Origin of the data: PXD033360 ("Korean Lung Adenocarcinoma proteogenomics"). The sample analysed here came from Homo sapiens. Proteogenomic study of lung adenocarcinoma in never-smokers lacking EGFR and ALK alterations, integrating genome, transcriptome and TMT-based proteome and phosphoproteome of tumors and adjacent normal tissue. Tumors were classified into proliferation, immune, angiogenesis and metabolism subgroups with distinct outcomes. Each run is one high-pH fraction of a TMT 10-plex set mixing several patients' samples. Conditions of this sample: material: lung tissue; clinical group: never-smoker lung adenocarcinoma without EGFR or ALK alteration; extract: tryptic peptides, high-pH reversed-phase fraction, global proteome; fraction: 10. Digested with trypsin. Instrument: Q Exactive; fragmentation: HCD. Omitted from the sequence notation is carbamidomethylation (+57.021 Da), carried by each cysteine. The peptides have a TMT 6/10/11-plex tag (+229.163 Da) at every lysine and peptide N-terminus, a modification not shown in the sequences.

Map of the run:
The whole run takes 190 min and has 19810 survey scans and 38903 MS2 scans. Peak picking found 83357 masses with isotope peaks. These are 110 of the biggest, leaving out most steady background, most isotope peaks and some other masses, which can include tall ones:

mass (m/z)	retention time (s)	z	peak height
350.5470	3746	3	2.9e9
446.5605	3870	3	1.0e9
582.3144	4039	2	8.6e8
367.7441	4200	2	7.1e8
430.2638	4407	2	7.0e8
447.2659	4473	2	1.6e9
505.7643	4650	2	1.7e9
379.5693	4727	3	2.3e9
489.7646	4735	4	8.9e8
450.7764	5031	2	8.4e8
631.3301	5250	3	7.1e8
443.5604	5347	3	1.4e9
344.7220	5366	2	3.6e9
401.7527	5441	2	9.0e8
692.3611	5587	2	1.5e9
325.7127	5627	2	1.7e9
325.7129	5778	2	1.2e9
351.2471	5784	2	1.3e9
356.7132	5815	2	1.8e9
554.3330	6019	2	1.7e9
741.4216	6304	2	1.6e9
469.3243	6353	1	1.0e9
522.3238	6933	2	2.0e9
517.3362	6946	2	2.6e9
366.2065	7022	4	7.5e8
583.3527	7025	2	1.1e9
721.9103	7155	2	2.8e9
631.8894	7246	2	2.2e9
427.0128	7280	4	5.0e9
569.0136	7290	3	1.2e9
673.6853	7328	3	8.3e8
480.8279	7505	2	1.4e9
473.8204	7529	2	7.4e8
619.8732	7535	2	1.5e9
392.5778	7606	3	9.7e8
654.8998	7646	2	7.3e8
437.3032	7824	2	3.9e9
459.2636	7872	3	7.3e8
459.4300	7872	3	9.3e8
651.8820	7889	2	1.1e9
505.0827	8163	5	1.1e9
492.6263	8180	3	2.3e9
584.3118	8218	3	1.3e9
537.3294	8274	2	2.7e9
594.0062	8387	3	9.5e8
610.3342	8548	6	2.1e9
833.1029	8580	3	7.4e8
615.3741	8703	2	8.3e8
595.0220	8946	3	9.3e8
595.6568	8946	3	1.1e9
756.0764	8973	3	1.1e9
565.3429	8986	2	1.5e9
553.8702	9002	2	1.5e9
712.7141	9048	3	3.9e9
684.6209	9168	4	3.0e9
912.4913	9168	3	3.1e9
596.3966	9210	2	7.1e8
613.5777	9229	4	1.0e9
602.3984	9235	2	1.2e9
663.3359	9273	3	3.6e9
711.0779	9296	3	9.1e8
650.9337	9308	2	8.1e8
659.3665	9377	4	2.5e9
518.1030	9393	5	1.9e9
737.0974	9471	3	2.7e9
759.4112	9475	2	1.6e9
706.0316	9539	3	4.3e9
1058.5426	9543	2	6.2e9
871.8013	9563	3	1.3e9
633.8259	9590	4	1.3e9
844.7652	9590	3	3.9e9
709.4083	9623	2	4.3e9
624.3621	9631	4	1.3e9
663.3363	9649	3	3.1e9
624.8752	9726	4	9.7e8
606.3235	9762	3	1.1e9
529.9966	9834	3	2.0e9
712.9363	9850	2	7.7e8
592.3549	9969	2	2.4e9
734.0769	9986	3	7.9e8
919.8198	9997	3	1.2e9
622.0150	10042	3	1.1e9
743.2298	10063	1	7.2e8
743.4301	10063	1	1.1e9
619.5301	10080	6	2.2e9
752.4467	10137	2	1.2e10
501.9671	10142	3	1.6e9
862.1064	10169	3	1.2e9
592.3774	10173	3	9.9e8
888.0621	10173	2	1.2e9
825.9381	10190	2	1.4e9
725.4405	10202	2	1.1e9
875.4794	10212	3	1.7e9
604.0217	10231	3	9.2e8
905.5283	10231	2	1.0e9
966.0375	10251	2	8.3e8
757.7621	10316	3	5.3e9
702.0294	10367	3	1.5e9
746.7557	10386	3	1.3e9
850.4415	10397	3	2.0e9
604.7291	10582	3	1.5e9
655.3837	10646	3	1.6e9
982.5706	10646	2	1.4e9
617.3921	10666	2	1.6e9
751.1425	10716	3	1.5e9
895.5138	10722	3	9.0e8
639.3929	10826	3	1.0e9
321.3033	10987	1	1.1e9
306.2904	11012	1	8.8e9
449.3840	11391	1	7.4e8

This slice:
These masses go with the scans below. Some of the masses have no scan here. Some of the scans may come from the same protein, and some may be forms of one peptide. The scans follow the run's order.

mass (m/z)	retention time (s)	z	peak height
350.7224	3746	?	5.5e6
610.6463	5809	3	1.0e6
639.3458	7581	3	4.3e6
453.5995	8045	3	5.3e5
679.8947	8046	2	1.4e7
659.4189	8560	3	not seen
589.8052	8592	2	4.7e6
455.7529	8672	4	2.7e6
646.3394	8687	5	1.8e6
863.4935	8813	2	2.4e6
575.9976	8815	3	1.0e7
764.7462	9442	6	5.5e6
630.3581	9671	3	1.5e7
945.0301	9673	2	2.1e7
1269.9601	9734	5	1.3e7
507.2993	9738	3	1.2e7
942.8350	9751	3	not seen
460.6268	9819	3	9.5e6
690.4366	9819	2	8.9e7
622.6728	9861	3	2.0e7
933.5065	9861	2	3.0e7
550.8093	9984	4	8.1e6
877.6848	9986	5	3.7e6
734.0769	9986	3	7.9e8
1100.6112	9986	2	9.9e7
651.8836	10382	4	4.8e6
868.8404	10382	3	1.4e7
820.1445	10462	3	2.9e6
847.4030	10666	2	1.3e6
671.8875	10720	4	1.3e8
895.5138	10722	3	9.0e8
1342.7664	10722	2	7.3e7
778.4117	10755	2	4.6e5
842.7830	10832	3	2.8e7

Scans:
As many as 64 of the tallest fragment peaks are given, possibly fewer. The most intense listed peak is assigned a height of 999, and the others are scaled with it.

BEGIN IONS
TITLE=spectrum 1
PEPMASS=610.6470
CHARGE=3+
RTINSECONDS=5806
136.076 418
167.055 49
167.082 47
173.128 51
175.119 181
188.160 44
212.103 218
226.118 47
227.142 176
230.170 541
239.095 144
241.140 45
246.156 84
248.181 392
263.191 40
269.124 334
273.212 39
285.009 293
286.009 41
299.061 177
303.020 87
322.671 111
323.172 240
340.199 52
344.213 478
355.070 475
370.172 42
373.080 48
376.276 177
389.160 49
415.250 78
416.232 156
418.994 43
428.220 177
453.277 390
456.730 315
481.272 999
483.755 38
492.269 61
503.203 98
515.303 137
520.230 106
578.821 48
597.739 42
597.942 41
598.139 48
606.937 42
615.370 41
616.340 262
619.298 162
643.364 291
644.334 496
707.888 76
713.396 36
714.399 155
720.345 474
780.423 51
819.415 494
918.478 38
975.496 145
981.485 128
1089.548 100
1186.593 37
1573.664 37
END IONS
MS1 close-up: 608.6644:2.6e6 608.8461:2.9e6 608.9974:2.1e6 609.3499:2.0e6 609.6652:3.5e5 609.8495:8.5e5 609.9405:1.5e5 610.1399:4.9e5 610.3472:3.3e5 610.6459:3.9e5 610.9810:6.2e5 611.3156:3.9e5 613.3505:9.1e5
Candidates, best first:
- NHYPNGVVTVNCAR [very high, 99%]
Fragment annotation: y1 (175.119), y2 (246.156), y4 (520.230), y5 (619.298), y6 (720.345), y7 (819.415), y8 (918.478), y9 (975.496), y10 (1089.548), y11 (1186.593), b1 (344.213), b2 (481.272), b2 2+ (241.140), b3 (644.334), b3 2+ (322.671), b5 2+ (428.220), b6 2+ (456.730), y3-NH3 (389.160), y4-NH3 (503.203), a2 (453.277), a3 (616.340), internal PN (212.103), internal PNG (269.124), imm. Y (136.076), whole tag (230.170)

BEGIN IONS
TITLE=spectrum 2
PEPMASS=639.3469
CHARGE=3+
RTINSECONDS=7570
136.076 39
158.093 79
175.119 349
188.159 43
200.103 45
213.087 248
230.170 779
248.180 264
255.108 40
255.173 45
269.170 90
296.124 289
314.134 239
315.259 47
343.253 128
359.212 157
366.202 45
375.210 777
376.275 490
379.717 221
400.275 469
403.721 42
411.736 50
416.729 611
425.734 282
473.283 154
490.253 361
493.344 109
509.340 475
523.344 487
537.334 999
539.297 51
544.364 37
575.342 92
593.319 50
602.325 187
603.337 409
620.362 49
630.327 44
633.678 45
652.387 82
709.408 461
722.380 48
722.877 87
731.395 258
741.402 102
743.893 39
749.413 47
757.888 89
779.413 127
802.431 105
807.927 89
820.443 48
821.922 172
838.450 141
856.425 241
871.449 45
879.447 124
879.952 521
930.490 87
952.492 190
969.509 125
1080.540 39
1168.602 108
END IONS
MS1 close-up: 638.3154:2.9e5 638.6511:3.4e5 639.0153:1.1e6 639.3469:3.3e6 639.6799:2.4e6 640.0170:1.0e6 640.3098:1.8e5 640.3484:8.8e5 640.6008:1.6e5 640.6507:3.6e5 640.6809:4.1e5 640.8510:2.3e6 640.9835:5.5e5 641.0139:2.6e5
Candidates, best first:
- EMLQAQLDREAQVR [very high, 99%]
Fragment annotation: y1 (175.119), y4 (473.283), y5 (602.325), y6 2+ (379.717), y10 2+ (593.319), y13 2+ (779.413), b1 (359.212), b2 (490.253), b3 (603.337), b4 (731.395), b5 (802.431), b6 (930.490), b10 2+ (722.380), b11 2+ (757.888), b12 2+ (821.922), y1-NH3 (158.093), y6-NH3 (741.402), y7-NH3 (856.425), y8-NH3 (969.509), y10-NH3 (1168.602), a3 (575.342), whole tag (230.170)

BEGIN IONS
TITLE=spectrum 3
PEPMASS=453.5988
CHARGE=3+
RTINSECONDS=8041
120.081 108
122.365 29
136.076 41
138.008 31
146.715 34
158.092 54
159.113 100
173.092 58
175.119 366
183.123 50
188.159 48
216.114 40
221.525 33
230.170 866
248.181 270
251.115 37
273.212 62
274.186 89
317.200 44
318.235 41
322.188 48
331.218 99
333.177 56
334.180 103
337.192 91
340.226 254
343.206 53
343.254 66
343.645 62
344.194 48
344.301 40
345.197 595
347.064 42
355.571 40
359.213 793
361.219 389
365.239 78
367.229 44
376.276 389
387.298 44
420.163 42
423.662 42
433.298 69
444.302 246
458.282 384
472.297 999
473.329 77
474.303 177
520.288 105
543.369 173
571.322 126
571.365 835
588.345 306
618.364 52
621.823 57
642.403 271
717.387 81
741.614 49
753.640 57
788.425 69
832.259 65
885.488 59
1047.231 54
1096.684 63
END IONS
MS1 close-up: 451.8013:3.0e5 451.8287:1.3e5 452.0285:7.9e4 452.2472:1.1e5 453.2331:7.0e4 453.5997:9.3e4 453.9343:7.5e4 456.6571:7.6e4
Candidates, best first:
- ELVAENLSVR [very high, 99%]
Fragment annotation: y1 (175.119), y2 (274.186), y3 (361.219), y4 (474.303), y5 (588.345), y6 (717.387), y7 (788.425), b1 (359.213), b2 (472.297), b3 (571.365), b4 (642.403), b6 (885.488), y1-NH3 (158.092), y3-H2O (343.206), y3-NH3 (344.194), y5-NH3 (571.322), a1 (331.218), a2 (444.302), a3 (543.369), whole tag (230.170)

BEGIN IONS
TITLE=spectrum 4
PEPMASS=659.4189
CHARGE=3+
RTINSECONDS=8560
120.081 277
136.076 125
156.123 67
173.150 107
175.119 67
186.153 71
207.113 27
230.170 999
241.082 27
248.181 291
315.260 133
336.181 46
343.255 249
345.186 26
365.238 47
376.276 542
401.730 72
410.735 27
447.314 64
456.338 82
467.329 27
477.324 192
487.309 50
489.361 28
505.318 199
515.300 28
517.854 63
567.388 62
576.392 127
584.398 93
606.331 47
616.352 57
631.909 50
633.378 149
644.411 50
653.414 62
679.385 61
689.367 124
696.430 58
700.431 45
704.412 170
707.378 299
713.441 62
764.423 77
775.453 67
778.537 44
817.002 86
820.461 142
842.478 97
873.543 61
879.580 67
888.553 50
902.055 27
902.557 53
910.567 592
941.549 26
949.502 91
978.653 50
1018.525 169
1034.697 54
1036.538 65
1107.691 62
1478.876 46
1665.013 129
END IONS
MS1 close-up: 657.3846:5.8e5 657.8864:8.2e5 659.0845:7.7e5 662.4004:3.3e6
Candidates, best first:
- LLQEEVTKVTK selected as M+1 [very high, 99%]
Fragment annotation: y1 (376.276), y2 (477.324), y3 (576.392), y4 2+ (467.329), y5 (1034.697), y5 2+ (517.854), y6 2+ (567.388), y7 2+ (631.909), y8 2+ (696.430), y10 2+ (817.002), b1 (343.255), b2 (456.338), b3 (584.398), b4 (713.441), b5 (842.478), b6 (941.549), b8 2+ (700.431), a1 (315.260), prec-NH3 3+ (653.414), whole tag (230.170)

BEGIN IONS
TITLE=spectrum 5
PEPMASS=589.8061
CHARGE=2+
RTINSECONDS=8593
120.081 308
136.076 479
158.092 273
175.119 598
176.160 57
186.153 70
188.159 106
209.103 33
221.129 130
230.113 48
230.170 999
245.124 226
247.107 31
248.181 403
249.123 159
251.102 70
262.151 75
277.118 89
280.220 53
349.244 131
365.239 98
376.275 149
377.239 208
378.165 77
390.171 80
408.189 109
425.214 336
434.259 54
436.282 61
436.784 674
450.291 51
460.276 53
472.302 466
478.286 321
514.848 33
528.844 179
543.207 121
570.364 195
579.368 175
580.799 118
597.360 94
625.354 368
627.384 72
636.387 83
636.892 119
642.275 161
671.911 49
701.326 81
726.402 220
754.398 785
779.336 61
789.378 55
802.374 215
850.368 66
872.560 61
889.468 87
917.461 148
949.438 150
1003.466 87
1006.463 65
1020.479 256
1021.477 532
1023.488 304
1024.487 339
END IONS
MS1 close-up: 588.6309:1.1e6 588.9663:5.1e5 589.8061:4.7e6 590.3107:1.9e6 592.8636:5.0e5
Candidates, best first:
- FTFEYSR [very high, 99%]
Fragment annotation: y1 (175.119), y2 (262.151), y3 (425.214), y5 (701.326), y6 (802.374), b1 (377.239), b2 (478.286), b3 (625.354), b4 (754.398), b5 (917.461), y1-NH3 (158.092), y2-NH3 (245.124), y3-NH3 (408.189), b2-H2O (460.276), a1 (349.244), a2 (450.291), a3 (597.360), a4 (726.402), a5 (889.468), prec-H2O 2+ (580.799), internal TF-CO (221.129), internal TF (249.123), internal YS (251.102), internal FE (277.118), internal TFE (378.165), imm. F (120.081), imm. Y (136.076), whole tag (230.170)

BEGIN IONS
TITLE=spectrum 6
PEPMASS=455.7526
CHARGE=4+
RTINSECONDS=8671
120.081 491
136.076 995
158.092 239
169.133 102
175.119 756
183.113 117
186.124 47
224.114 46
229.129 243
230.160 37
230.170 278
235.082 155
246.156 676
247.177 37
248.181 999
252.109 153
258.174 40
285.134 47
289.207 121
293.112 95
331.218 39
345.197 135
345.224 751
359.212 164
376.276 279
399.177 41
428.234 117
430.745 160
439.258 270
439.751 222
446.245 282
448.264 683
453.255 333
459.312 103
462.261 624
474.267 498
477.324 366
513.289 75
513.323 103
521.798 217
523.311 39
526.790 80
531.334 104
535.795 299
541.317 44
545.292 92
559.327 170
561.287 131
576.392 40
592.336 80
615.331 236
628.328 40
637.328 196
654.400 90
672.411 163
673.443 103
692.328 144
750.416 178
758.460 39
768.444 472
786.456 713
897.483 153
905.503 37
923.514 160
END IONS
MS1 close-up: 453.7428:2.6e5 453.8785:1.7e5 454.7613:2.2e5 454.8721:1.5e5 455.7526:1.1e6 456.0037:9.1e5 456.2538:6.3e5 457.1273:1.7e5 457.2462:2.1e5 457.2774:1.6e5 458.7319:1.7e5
Candidates, best first:
- ESLLNHFLYEVAR [very high, 99%]
Fragment annotation: y1 (175.119), y2 (246.156), y3 (345.224), y4 (474.267), y5 (637.328), y6 (750.416), y7 (897.483), b1 (359.212), b2 (446.245), b3 (559.327), b4 (672.411), b5 (786.456), b6 (923.514), b6 2+ (462.261), b7 2+ (535.795), b8 2+ (592.336), y1-NH3 (158.092), y2-NH3 (229.129), b2-H2O (428.234), b3-H2O (541.317), b4-H2O (654.400), b5-H2O (768.444), b6-H2O (905.503), b6-H2O 2+ (453.255), b7-H2O 2+ (526.790), a1 (331.218), a3 (531.334), a5 (758.460), internal NH-CO (224.114), internal NH (252.109), internal HF (285.134), internal YE (293.112), internal NHF (399.177), imm. F (120.081), imm. Y (136.076), whole tag (230.170)

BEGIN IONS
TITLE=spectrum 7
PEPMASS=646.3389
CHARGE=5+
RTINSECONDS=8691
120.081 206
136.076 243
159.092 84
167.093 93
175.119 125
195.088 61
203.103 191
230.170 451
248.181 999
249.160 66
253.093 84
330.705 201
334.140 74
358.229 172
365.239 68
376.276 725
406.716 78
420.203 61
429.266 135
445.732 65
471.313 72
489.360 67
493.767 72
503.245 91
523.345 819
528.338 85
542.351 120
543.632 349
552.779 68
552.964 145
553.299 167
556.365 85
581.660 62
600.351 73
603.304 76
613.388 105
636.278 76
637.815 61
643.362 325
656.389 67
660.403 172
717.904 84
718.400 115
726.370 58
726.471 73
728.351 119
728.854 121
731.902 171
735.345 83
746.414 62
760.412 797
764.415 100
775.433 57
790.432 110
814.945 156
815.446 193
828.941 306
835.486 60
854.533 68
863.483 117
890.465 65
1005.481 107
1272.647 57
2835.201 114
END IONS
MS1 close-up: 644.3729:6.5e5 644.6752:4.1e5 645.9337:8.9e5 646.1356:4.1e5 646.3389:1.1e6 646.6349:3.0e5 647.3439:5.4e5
Candidates, best first: no peptide assigned

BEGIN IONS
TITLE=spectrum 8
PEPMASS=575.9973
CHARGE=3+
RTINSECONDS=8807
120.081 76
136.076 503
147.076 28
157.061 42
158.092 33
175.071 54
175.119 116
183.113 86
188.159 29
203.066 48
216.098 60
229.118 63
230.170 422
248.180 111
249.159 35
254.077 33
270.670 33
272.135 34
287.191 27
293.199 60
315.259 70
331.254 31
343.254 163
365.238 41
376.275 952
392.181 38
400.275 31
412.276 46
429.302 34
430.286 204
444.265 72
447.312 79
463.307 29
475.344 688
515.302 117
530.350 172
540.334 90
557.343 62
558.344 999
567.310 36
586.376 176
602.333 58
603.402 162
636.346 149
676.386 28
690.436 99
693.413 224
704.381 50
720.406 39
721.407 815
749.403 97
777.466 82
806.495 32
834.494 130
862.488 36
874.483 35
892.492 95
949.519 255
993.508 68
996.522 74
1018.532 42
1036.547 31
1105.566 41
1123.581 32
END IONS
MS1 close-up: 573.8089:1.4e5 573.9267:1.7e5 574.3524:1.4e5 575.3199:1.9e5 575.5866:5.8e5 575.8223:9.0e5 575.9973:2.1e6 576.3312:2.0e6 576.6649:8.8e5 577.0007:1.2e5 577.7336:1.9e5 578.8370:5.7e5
Candidates, best first:
- LSQYLDSSQVK [very high, 99%]
Fragment annotation: y1 (376.275), y2 (475.344), y3 (603.402), y4 (690.436), y5 (777.466), y6 (892.492), b1 (343.254), b2 (430.286), b3 (558.344), b4 (721.407), b5 (834.494), b6 (949.519), b7 (1036.547), b8 (1123.581), y3-NH3 (586.376), y6-H2O (874.483), b2-H2O (412.276), b3-H2O (540.334), b4-NH3 (704.381), b7-H2O (1018.532), b8-H2O (1105.566), a1 (315.259), a3 (530.350), a4 (693.413), a5 (806.495), internal SS-CO (147.076), internal SS-H2O (157.061), internal SS (175.071), internal DS (203.066), internal SQ (216.098), internal LD (229.118), internal YLD (392.181), imm. Y (136.076), whole tag (230.170)

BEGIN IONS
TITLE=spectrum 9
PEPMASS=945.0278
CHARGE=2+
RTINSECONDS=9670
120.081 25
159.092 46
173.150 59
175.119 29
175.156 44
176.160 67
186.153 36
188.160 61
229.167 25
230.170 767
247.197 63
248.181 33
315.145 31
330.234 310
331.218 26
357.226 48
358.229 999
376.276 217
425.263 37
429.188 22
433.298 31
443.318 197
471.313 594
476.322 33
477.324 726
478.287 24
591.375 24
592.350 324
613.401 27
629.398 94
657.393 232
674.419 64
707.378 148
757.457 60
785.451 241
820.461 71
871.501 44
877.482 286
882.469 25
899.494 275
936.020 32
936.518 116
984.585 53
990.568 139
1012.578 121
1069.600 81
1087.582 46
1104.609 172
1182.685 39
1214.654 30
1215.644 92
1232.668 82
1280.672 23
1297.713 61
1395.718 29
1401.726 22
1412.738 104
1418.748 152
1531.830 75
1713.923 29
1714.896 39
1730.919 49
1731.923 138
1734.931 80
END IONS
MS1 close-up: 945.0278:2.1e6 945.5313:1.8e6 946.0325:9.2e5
Candidates, best first:
- QIWQNLGLDDTK [very high, 99%]
Fragment annotation: y1 (376.276), y2 (477.324), y3 (592.350), y4 (707.378), y5 (820.461), y6 (877.482), y7 (990.568), y8 (1104.609), y9 (1232.668), y10 (1418.748), y11 (1531.830), b1 (358.229), b2 (471.313), b3 (657.393), b4 (785.451), b5 (899.494), b6 (1012.578), b7 (1069.600), b8 (1182.685), b9 (1297.713), b10 (1412.738), y8-NH3 (1087.582), y9-H2O (1214.654), y9-NH3 (1215.644), y10-NH3 (1401.726), b5-NH3 (882.469), b10-NH3 (1395.718), a1 (330.234), a2 (443.318), a3 (629.398), a4 (757.457), a5 (871.501), a6 (984.585), prec-H2O 2+ (936.020), prec-NH3 2+ (936.518), internal WQ (315.145), internal WQN (429.188), imm. W (159.092), whole tag (230.170)

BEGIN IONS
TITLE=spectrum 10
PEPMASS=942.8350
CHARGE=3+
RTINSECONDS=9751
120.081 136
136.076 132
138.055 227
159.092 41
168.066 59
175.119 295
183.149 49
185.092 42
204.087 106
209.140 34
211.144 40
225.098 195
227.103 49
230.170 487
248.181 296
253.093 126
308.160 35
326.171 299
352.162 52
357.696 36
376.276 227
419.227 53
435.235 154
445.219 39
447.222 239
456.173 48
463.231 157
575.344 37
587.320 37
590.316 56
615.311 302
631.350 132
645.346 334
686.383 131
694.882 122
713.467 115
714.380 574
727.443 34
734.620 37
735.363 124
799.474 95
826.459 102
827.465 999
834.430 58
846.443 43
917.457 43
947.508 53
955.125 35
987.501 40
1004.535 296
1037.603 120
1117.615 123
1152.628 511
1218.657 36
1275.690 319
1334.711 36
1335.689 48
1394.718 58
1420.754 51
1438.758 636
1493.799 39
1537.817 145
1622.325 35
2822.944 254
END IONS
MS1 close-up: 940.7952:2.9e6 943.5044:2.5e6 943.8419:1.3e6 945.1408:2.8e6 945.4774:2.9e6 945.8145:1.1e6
Candidates, best first:
- GCPAVLPIDHVYGTLGIVGATTTQ[Deamidated]R [high, 95%]
Fragment annotation: y1 (175.119), y7 (735.363), y8 (834.430), y9 (947.508), y10 (1004.535), y11 (1117.615), y12 (1218.657), y13 (1275.690), y14 (1438.758), y15 (1537.817), b2 (447.222), b4 (615.311), b5 (714.380), b6 (827.465), b8 (1037.603), b9 (1152.628), b10 2+ (645.346), b11 2+ (694.882), y10-NH3 (987.501), y14-H2O (1420.754), b14-H2O 2+ (846.443), a2 (419.227), a4 (587.320), a5 (686.383), a6 (799.474), internal LP-CO (183.149), internal LP (211.144), internal DH-CO (225.098), internal DH (253.093), internal PID (326.171), internal DHV (352.162), internal PIDH (463.231), imm. Y (136.076), whole tag (230.170)

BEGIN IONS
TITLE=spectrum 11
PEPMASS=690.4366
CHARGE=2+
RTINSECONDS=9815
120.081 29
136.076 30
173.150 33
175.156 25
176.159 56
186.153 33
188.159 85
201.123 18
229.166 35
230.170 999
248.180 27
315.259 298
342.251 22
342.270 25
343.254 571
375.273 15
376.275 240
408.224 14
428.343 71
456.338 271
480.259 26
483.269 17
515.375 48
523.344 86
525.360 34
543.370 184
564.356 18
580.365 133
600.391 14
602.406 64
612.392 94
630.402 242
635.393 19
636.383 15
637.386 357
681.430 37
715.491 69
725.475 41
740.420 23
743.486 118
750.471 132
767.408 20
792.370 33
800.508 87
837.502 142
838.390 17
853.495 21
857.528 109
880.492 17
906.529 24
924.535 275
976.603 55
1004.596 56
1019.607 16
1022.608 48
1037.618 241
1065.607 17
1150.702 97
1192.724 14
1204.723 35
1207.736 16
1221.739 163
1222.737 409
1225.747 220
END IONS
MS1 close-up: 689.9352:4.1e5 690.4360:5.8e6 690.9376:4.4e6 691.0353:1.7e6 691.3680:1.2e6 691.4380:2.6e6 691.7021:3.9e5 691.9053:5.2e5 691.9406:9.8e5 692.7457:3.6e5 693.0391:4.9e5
Candidates, best first:
- LLSSLGGFK [very high, 99%]
Fragment annotation: y1 (376.275), y2 (523.344), y3 (580.365), y4 (637.386), y5 (750.471), y6 (837.502), y7 (924.535), y8 (1037.618), b1 (343.254), b2 (456.338), b3 (543.370), b4 (630.402), b5 (743.486), b6 (800.508), b7 (857.528), b8 (1004.596), y7-H2O (906.529), y8-H2O (1019.607), b3-H2O (525.360), b4-H2O (612.392), b5-H2O (725.475), a1 (315.259), a2 (428.343), a3 (515.375), a4 (602.406), a5 (715.491), a8 (976.603), prec-H2O 2+ (681.430), internal LS (201.123), imm. F (120.081), whole tag (230.170)

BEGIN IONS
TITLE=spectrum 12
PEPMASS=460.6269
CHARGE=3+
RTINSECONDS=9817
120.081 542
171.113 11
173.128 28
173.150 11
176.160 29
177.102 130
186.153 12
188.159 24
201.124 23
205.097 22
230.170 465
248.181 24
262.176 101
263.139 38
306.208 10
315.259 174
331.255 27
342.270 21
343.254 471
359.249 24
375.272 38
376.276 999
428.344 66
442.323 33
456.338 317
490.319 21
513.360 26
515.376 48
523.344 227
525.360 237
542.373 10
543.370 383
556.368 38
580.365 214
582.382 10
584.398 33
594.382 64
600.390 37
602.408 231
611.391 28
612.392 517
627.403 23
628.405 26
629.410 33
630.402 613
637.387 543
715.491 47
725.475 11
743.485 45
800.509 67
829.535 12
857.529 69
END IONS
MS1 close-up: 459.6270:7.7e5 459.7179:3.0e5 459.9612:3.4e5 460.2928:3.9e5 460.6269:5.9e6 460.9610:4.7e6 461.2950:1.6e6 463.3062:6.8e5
The same neutral mass as scan 11, in a different charge state and at about the same time. Recurring here: that scan's b4, b5, b6, b7, y1, y2, y3 and y4.
Candidates, best first:
- LLSSLGGFK [very high, 99%]
Fragment annotation: y1 (376.276), y2 (523.344), y2 2+ (262.176), y3 (580.365), y4 (637.387), b1 (343.254), b2 (456.338), b3 (543.370), b4 (630.402), b5 (743.485), b6 (800.509), b7 (857.529), y1-NH3 (359.249), b3-H2O (525.360), b4-H2O (612.392), b5-H2O (725.475), a1 (315.259), a2 (428.344), a3 (515.376), a4 (602.408), a5 (715.491), a7 (829.535), internal LG (171.113), internal LS-CO (173.128), internal GF-CO (177.102), internal LS (201.124), internal GF (205.097), imm. F (120.081), whole tag (230.170)

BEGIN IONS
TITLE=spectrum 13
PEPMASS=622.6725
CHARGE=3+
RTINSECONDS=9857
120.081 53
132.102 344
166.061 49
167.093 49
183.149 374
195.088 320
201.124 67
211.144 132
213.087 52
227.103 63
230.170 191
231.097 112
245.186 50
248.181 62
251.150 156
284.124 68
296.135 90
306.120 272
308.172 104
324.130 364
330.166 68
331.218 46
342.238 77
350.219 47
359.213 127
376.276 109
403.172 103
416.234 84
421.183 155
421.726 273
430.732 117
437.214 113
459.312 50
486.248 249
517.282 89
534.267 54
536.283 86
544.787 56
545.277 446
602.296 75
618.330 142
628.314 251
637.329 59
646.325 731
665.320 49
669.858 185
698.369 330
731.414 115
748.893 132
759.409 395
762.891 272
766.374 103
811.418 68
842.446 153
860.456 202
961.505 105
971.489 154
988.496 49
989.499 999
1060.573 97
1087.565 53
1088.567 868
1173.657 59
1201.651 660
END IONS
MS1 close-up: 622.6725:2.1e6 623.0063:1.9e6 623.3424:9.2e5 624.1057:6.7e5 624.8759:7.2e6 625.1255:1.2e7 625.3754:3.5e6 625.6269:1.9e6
Candidates, best first:
- EGETITEVIHGEPII [very high, 99%]
Fragment annotation: y1 (132.102), y2 (245.186), y3 (342.238), b1 (359.213), b2 (416.234), b3 (545.277), b4 (646.325), b5 (759.409), b6 (860.456), b7 (989.499), b8 (1088.567), b9 (1201.651), b10 2+ (669.858), b11 2+ (698.369), b12 2+ (762.891), b13 2+ (811.418), b4-H2O (628.314), b6-H2O (842.446), b7-H2O (971.489), a1 (331.218), a3 (517.282), a4 (618.330), a5 (731.414), a7 (961.505), a8 (1060.573), a9 (1173.657), internal HG-CO (167.093), internal PI-CO (183.149), internal HG (195.088), internal PI (211.144), internal ET-H2O (213.087), internal EP (227.103), internal ET (231.097), internal IH (251.150), internal GEP (284.124), internal HGE-H2O (306.120), internal IHG (308.172), internal HGE (324.130), internal TEV (330.166), internal VIH (350.219), internal HGEP (421.183), internal IHGE (437.214), whole tag (230.170)

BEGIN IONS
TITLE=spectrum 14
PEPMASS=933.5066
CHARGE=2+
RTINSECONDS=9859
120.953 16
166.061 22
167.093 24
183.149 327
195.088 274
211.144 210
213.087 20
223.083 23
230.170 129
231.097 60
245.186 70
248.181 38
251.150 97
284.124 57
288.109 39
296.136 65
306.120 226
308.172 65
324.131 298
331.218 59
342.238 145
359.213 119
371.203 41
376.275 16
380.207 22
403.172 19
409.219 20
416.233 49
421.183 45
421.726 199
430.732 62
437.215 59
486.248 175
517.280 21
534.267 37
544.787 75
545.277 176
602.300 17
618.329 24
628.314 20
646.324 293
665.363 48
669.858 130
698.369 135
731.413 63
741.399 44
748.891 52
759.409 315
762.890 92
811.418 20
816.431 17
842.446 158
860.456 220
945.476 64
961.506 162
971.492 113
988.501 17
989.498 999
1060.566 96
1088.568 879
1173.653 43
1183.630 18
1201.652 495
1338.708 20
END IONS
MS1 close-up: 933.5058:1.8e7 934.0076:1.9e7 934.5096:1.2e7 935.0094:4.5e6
Same neutral mass as scan 13, at another charge and at about the same time. The peaks in common include scan 13's b8, b9, b10 2+, b11 2+, b12 2+, b13 2+, y2 and y3.
Candidates, best first:
- EGETITEVIHGEPII [very high, 99%]
Fragment annotation: y2 (245.186), y3 (342.238), y6 (665.363), b1 (359.213), b2 (416.233), b3 (545.277), b4 (646.324), b5 (759.409), b6 (860.456), b7 (989.498), b8 (1088.568), b9 (1201.652), b10 (1338.708), b10 2+ (669.858), b11 2+ (698.369), b12 2+ (762.890), b13 2+ (811.418), b4-H2O (628.314), b5-H2O (741.399), b6-H2O (842.446), b7-H2O (971.492), b9-H2O (1183.630), a1 (331.218), a3 (517.280), a4 (618.329), a5 (731.413), a7 (961.506), a8 (1060.566), a9 (1173.653), internal HG-CO (167.093), internal PI-CO (183.149), internal HG (195.088), internal PI (211.144), internal ET-H2O (213.087), internal ET (231.097), internal IH (251.150), internal GEP (284.124), internal HGE-H2O (306.120), internal IHG (308.172), internal HGE (324.131), internal HGEP (421.183), internal IHGE (437.215), whole tag (230.170)

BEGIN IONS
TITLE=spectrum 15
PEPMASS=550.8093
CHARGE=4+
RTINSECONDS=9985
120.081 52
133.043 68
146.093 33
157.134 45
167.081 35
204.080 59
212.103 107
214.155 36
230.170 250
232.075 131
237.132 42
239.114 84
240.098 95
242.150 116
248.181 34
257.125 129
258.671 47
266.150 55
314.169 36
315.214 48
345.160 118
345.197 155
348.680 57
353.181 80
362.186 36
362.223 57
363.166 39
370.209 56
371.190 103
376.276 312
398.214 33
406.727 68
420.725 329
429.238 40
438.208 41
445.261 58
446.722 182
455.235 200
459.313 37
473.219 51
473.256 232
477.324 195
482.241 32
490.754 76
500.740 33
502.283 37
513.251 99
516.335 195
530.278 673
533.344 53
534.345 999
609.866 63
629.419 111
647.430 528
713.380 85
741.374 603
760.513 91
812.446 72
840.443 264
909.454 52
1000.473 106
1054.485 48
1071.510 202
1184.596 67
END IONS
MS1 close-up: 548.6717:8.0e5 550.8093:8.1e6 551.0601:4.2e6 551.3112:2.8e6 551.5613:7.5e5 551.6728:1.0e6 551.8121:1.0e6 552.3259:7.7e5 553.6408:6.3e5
Candidates, best first:
- DQGPNVCALQQILGTK [very high, 99%]
Fragment annotation: y1 (376.276), y2 (477.324), y3 (534.345), y4 (647.430), y5 (760.513), b1 (345.197), b2 (473.256), b3 (530.278), b5 (741.374), b6 (840.443), b7 (1000.473), b8 (1071.510), b9 (1184.596), y2-H2O (459.313), y3-H2O (516.335), y3-H2O 2+ (258.671), y4-H2O (629.419), y4-H2O 2+ (315.214), b3-NH3 (513.251), b8-NH3 (1054.485), a2 (445.261), a3 (502.283), a5 (713.380), a6 (812.446), internal CA-CO (204.080), internal PN (212.103), internal LQ-CO (214.155), internal CA (232.075), internal LQ (242.150), internal QQ (257.125), internal CAL (345.160), internal LQQ (370.209), internal CALQ (473.219), imm. C(cam) (133.043), whole tag (230.170)

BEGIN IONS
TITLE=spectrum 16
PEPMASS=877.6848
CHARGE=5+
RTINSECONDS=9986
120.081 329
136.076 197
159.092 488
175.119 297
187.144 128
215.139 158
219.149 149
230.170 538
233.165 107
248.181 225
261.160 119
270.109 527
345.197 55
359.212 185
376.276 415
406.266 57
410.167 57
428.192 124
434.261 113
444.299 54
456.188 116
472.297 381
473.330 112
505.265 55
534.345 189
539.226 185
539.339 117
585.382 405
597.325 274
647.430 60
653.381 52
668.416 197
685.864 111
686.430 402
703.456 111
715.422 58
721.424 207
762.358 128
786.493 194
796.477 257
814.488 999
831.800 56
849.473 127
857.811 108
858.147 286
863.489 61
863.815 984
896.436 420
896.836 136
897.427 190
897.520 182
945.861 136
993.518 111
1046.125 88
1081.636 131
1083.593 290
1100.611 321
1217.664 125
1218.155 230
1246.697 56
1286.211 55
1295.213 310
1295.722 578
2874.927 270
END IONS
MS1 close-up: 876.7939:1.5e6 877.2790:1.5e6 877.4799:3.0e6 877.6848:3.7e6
Candidates, best first:
- ELLTQPGDWTLFVPTNDAFKGM[Oxidation]TSEEKEILIR selected as M+2 [low, 50%]
- ELLTQPGDWTLFVP[Oxidation]TNDAFKGMTSEEKEILIR selected as M+2 [very low, 5%]
Fragment annotation under the best match: y1 (175.119), b1 (359.212), b2 (472.297), b3 (585.382), b4 (686.430), b5 (814.488), b8 (1083.593), b4-H2O (668.416), b5-H2O (796.477), a2 (444.299), a5 (786.493), internal PGD (270.109), internal PGDW (456.188), imm. F (120.081), imm. W (159.092), whole tag (230.170)

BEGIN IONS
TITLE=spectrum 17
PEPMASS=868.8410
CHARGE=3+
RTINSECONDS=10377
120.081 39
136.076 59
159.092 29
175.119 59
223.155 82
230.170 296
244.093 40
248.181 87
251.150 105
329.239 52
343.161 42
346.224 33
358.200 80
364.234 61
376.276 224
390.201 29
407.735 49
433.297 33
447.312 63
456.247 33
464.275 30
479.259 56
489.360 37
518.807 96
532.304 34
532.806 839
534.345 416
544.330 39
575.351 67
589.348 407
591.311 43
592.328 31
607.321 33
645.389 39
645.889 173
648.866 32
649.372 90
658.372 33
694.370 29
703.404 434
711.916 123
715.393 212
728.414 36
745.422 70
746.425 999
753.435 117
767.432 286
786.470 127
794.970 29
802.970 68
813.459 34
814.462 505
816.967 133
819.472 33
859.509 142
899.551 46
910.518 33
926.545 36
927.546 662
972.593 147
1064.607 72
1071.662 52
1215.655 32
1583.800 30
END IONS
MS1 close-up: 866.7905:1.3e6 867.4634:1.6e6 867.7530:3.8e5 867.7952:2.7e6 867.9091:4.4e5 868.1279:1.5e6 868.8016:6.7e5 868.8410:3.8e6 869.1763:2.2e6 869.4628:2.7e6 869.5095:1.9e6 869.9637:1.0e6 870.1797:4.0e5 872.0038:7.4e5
Candidates, best first:
- VTNNGVIHLIDQVLIPDSAK [very high, 99%]
Fragment annotation: y1 (376.276), y2 (447.312), y3 (534.345), y4 (649.372), y5 (746.425), y6 (859.509), y7 (972.593), y8 (1071.662), b1 (329.239), b3 (544.330), b4 (658.372), b5 (715.393), b6 (814.462), b7 (927.546), b8 (1064.607), b8 2+ (532.806), b9 2+ (589.348), b10 2+ (645.889), b11 2+ (703.404), b12 2+ (767.432), b13 2+ (816.967), y5-H2O (728.414), y10-H2O 2+ (648.866), b7-NH3 (910.518), a6 (786.470), a7 (899.551), internal IH-CO (223.155), internal DQ (244.093), internal IH (251.150), internal DQV (343.161), internal IHL (364.234), internal IDQV (456.247), internal HLID (479.259), whole tag (230.170)

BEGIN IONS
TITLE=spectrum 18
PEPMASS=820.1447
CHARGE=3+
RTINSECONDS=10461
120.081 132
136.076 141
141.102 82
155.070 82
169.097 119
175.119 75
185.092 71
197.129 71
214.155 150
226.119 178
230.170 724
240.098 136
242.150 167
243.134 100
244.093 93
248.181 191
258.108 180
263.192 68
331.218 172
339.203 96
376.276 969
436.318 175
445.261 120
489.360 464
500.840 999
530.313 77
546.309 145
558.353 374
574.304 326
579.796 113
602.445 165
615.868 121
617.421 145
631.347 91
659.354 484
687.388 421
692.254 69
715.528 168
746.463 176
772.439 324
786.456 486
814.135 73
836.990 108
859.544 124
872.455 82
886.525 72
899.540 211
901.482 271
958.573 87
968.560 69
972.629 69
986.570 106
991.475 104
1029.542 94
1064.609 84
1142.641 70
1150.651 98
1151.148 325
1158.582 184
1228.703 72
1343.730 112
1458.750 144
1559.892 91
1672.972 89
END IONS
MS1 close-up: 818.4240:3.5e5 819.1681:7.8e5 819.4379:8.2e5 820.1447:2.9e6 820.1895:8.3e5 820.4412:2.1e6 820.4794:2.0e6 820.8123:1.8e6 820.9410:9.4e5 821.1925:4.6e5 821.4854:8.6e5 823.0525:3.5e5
Candidates, best first:
- TNELVLSLEDDERLLLK [very high, 99%]
Fragment annotation: y1 (376.276), y2 (489.360), y3 (602.445), y4 (715.528), y5 2+ (436.318), y6 2+ (500.840), y7 2+ (558.353), y8 2+ (615.868), y11 (1559.892), y12 (1672.972), y12 2+ (836.990), y13 2+ (886.525), y16 2+ (1064.609), b1 (331.218), b2 (445.261), b3 (574.304), b4 (687.388), b5 (786.456), b6 (899.540), b7 (986.570), b9 (1228.703), b10 (1343.730), b11 (1458.750), b13 2+ (872.455), b7-H2O (968.560), a3 (546.309), a7 (958.573), prec-H2O 3+ (814.135), internal EL (243.134), internal NE (244.093), whole tag (230.170)

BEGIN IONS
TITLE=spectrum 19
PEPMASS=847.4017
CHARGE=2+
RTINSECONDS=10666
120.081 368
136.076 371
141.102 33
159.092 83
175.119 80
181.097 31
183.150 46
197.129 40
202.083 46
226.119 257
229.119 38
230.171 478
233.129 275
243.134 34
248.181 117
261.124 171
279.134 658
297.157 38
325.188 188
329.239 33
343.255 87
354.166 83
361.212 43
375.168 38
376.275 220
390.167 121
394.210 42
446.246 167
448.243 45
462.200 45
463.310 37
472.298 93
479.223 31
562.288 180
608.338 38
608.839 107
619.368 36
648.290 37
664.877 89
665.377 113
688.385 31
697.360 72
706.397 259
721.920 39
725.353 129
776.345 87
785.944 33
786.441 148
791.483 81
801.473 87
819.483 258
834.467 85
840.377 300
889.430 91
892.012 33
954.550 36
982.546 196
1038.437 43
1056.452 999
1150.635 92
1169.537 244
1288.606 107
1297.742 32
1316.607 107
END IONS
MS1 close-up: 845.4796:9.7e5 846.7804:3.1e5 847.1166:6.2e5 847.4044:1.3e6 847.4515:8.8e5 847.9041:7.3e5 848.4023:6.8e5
Candidates, best first:
- MSNYDTDLFVPY [very high, 99%]
Fragment annotation: y2 (279.134), b1 (361.212), b2 (448.243), b3 (562.288), b4 (725.353), b5 (840.377), b7 (1056.452), b8 (1169.537), b9 (1316.607), y2-H2O (261.124), b7-H2O (1038.437), a4 (697.360), a9 (1288.606), internal VP (197.129), internal SN (202.083), internal DL (229.119), imm. F (120.081), imm. Y (136.076), whole tag (230.171)

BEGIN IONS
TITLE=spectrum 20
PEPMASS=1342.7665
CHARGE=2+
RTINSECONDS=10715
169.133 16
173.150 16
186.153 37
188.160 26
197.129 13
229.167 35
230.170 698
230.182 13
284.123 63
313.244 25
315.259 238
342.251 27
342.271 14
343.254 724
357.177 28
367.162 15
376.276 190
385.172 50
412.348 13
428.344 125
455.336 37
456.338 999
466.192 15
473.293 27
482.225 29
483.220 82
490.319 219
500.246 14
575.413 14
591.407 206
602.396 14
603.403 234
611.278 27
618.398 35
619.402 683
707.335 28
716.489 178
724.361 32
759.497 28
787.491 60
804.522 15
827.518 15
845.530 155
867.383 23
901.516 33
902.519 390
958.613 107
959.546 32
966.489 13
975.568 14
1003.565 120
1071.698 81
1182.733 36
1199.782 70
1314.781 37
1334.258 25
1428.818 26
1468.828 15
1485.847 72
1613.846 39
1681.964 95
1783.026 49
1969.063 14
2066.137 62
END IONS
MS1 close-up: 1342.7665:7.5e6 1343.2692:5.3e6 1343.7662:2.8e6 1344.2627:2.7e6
Candidates, best first:
- LLYPADTPVGNDQLLEILNK [very high, 99%]
Fragment annotation: y1 (376.276), y2 (490.319), y3 (603.403), y4 (716.489), y5 (845.530), y6 (958.613), y7 (1071.698), y9 (1314.781), y10 (1428.818), y11 (1485.847), y13 (1681.964), y14 (1783.026), y17 (2066.137), b1 (343.254), b2 (456.338), b3 (619.402), b5 (787.491), b6 (902.519), b7 (1003.565), b13 (1613.846), b16 (1969.063), y2-NH3 (473.293), y5-H2O (827.518), y8-NH3 (1182.733), y11-NH3 (1468.828), a1 (315.259), a2 (428.344), a3 (591.407), a5 (759.497), a7 (975.568), prec-NH3 2+ (1334.258), internal PV-CO (169.133), internal PV (197.129), internal PAD (284.123), internal DQL (357.177), internal PADT (385.172), internal PADTP (482.225), internal PVGND (483.220), internal PVGNDQ (611.278), whole tag (230.170)

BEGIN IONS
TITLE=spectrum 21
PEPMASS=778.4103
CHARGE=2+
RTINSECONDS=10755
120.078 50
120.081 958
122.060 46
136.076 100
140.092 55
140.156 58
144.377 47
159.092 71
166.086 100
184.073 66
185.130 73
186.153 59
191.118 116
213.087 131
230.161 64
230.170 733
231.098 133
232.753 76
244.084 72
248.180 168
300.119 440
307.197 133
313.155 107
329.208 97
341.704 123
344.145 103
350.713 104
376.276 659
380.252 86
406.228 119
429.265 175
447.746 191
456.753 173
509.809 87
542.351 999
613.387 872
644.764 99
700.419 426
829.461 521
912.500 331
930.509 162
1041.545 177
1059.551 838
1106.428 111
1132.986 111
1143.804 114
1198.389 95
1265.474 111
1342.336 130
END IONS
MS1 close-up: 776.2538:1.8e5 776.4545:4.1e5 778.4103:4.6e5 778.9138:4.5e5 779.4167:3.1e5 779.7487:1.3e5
Candidates, best first:
- AAGIASETEIAFF [very high, 99%]
Fragment annotation: y1 (166.086), y2 (313.155), b3 (429.265), b4 (542.351), b5 (613.387), b6 (700.419), b7 (829.461), b8 (930.509), b9 (1059.551), b8-H2O (912.500), b9-H2O (1041.545), internal IA (185.130), internal ET-H2O (213.087), internal ET (231.098), imm. F (120.081), whole tag (230.170)

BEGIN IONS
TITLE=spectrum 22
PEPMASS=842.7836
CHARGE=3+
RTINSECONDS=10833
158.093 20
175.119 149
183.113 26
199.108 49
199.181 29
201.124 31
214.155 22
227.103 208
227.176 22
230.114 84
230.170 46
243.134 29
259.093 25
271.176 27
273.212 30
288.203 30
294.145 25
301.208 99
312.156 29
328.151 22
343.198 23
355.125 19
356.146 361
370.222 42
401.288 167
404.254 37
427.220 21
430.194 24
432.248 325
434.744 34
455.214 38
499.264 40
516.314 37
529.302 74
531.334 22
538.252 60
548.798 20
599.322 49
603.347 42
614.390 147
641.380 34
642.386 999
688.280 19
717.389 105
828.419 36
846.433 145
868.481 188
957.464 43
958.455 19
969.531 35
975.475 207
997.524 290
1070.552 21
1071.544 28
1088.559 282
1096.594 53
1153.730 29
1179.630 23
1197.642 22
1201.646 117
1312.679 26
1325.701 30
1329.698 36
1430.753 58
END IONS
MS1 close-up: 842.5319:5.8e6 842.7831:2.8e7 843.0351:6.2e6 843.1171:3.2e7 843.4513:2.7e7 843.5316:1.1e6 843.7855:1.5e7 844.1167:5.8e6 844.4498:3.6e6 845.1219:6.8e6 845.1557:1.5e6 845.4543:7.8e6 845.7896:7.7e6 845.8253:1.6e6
Candidates, best first:
- AMPLPEEVTQILEENSDLIR [very high, 99%]
Fragment annotation: y1 (175.119), y2 (288.203), y3 (401.288), y4 (516.314), y5 (603.347), y6 (717.389), y7 (846.433), y8 (975.475), y9 (1088.559), y10 (1201.646), y11 (1329.698), y12 (1430.753), b1 (301.208), b2 (432.248), b3 (529.302), b4 (642.386), b6 (868.481), b7 (997.524), b8 (1096.594), b9 (1197.642), b10 (1325.701), y1-NH3 (158.093), y2-NH3 (271.176), y7-H2O (828.419), y8-H2O (957.464), y8-NH3 (958.455), y9-H2O (1070.552), y11-NH3 (1312.679), b9-H2O (1179.630), a1 (273.212), a2 (404.254), a4 (614.390), a7 (969.531), internal VT-H2O (183.113), internal PE-CO (199.108), internal IL-CO (199.181), internal VT (201.124), internal PE (227.103), internal IL (227.176), internal TQ (230.114), internal LE (243.134), internal EE (259.093), internal TQI (343.198), internal PEE (356.146), internal NSDL (430.194), internal PEEV (455.214), whole tag (230.170)

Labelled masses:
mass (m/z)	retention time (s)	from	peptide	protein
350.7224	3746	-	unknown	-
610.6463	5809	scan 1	NHYPNGVVTVNCAR	POSTN
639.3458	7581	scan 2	EMLQAQLDREAQVR	GCN1
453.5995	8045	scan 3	ELVAENLSVR	TRIP10
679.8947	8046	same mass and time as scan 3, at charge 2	ELVAENLSVR	TRIP10
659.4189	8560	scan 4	LLQEEVTKVTK selected as M+1	POSTN
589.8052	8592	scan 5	FTFEYSR	AFM
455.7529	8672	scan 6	ESLLNHFLYEVAR	AFM
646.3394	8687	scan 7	unknown	-
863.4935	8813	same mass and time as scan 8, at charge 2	LSQYLDSSQVK	GCN1
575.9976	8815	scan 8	LSQYLDSSQVK	GCN1
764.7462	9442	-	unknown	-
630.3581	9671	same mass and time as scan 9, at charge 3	QIWQNLGLDDTK	AARS1
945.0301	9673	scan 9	QIWQNLGLDDTK	AARS1
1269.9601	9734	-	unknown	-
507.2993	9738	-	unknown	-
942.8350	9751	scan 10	GCPAVLPIDHVYGTLGIVGATTTQ[Deamidated]R	POSTN
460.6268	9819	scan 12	LLSSLGGFK	GCN1
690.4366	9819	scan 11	LLSSLGGFK	GCN1
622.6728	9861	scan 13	EGETITEVIHGEPII	POSTN
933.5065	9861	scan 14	EGETITEVIHGEPII	POSTN
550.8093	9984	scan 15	DQGPNVCALQQILGTK	POSTN
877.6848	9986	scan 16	ELLTQPGDWTLFVPTNDAFKGM[Oxidation]TSEEKEILIR selected as M+2 (only a guess)	POSTN, if the peptide is right
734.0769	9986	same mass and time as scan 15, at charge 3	DQGPNVCALQQILGTK	POSTN
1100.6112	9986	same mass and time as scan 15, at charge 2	DQGPNVCALQQILGTK	POSTN
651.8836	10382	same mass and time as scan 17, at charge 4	VTNNGVIHLIDQVLIPDSAK	POSTN
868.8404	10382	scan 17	VTNNGVIHLIDQVLIPDSAK	POSTN
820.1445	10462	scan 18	TNELVLSLEDDERLLLK	C2orf76
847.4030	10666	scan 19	MSNYDTDLFVPY	AARS1
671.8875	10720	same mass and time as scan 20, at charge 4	LLYPADTPVGNDQLLEILNK	POSTN
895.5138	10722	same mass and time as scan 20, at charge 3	LLYPADTPVGNDQLLEILNK	POSTN
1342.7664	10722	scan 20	LLYPADTPVGNDQLLEILNK	POSTN
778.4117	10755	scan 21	AAGIASETEIAFF	C2orf76
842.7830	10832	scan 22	AMPLPEEVTQILEENSDLIR	EFL1

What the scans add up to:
- Scans 1, 4, 10, 13, 14, 15, 17 and 20: 7 peptides of Periostin (POSTN, Q15063). These scans cover residues 38-53, 91-115, 197-210, 352-371, 627-646, 716-730 and 779-789 of its 836 residues. Scan 16 may belong here too.
- Scans 2, 8, 11 and 12: 3 peptides of Stalled ribosome sensor GCN1 (GCN1, Q92616). These scans cover residues 591-599, 832-845 and 1244-1254 of its 2671 residues.
- Scans 5 and 6: 2 peptides of Afamin (AFM, P43652). These scans cover residues 156-168 and 354-360 of its 599 residues.
- Scans 9 and 19: 2 peptides of Alanine--tRNA ligase, cytoplasmic (AARS1, P49588). These scans cover residues 154-165 and 255-266 of its 968 residues.
- Scans 18 and 21: 2 peptides of UPF0538 protein C2orf76 (C2orf76, Q3KRA6). These scans cover residues 75-91 and 98-110 of its 126 residues.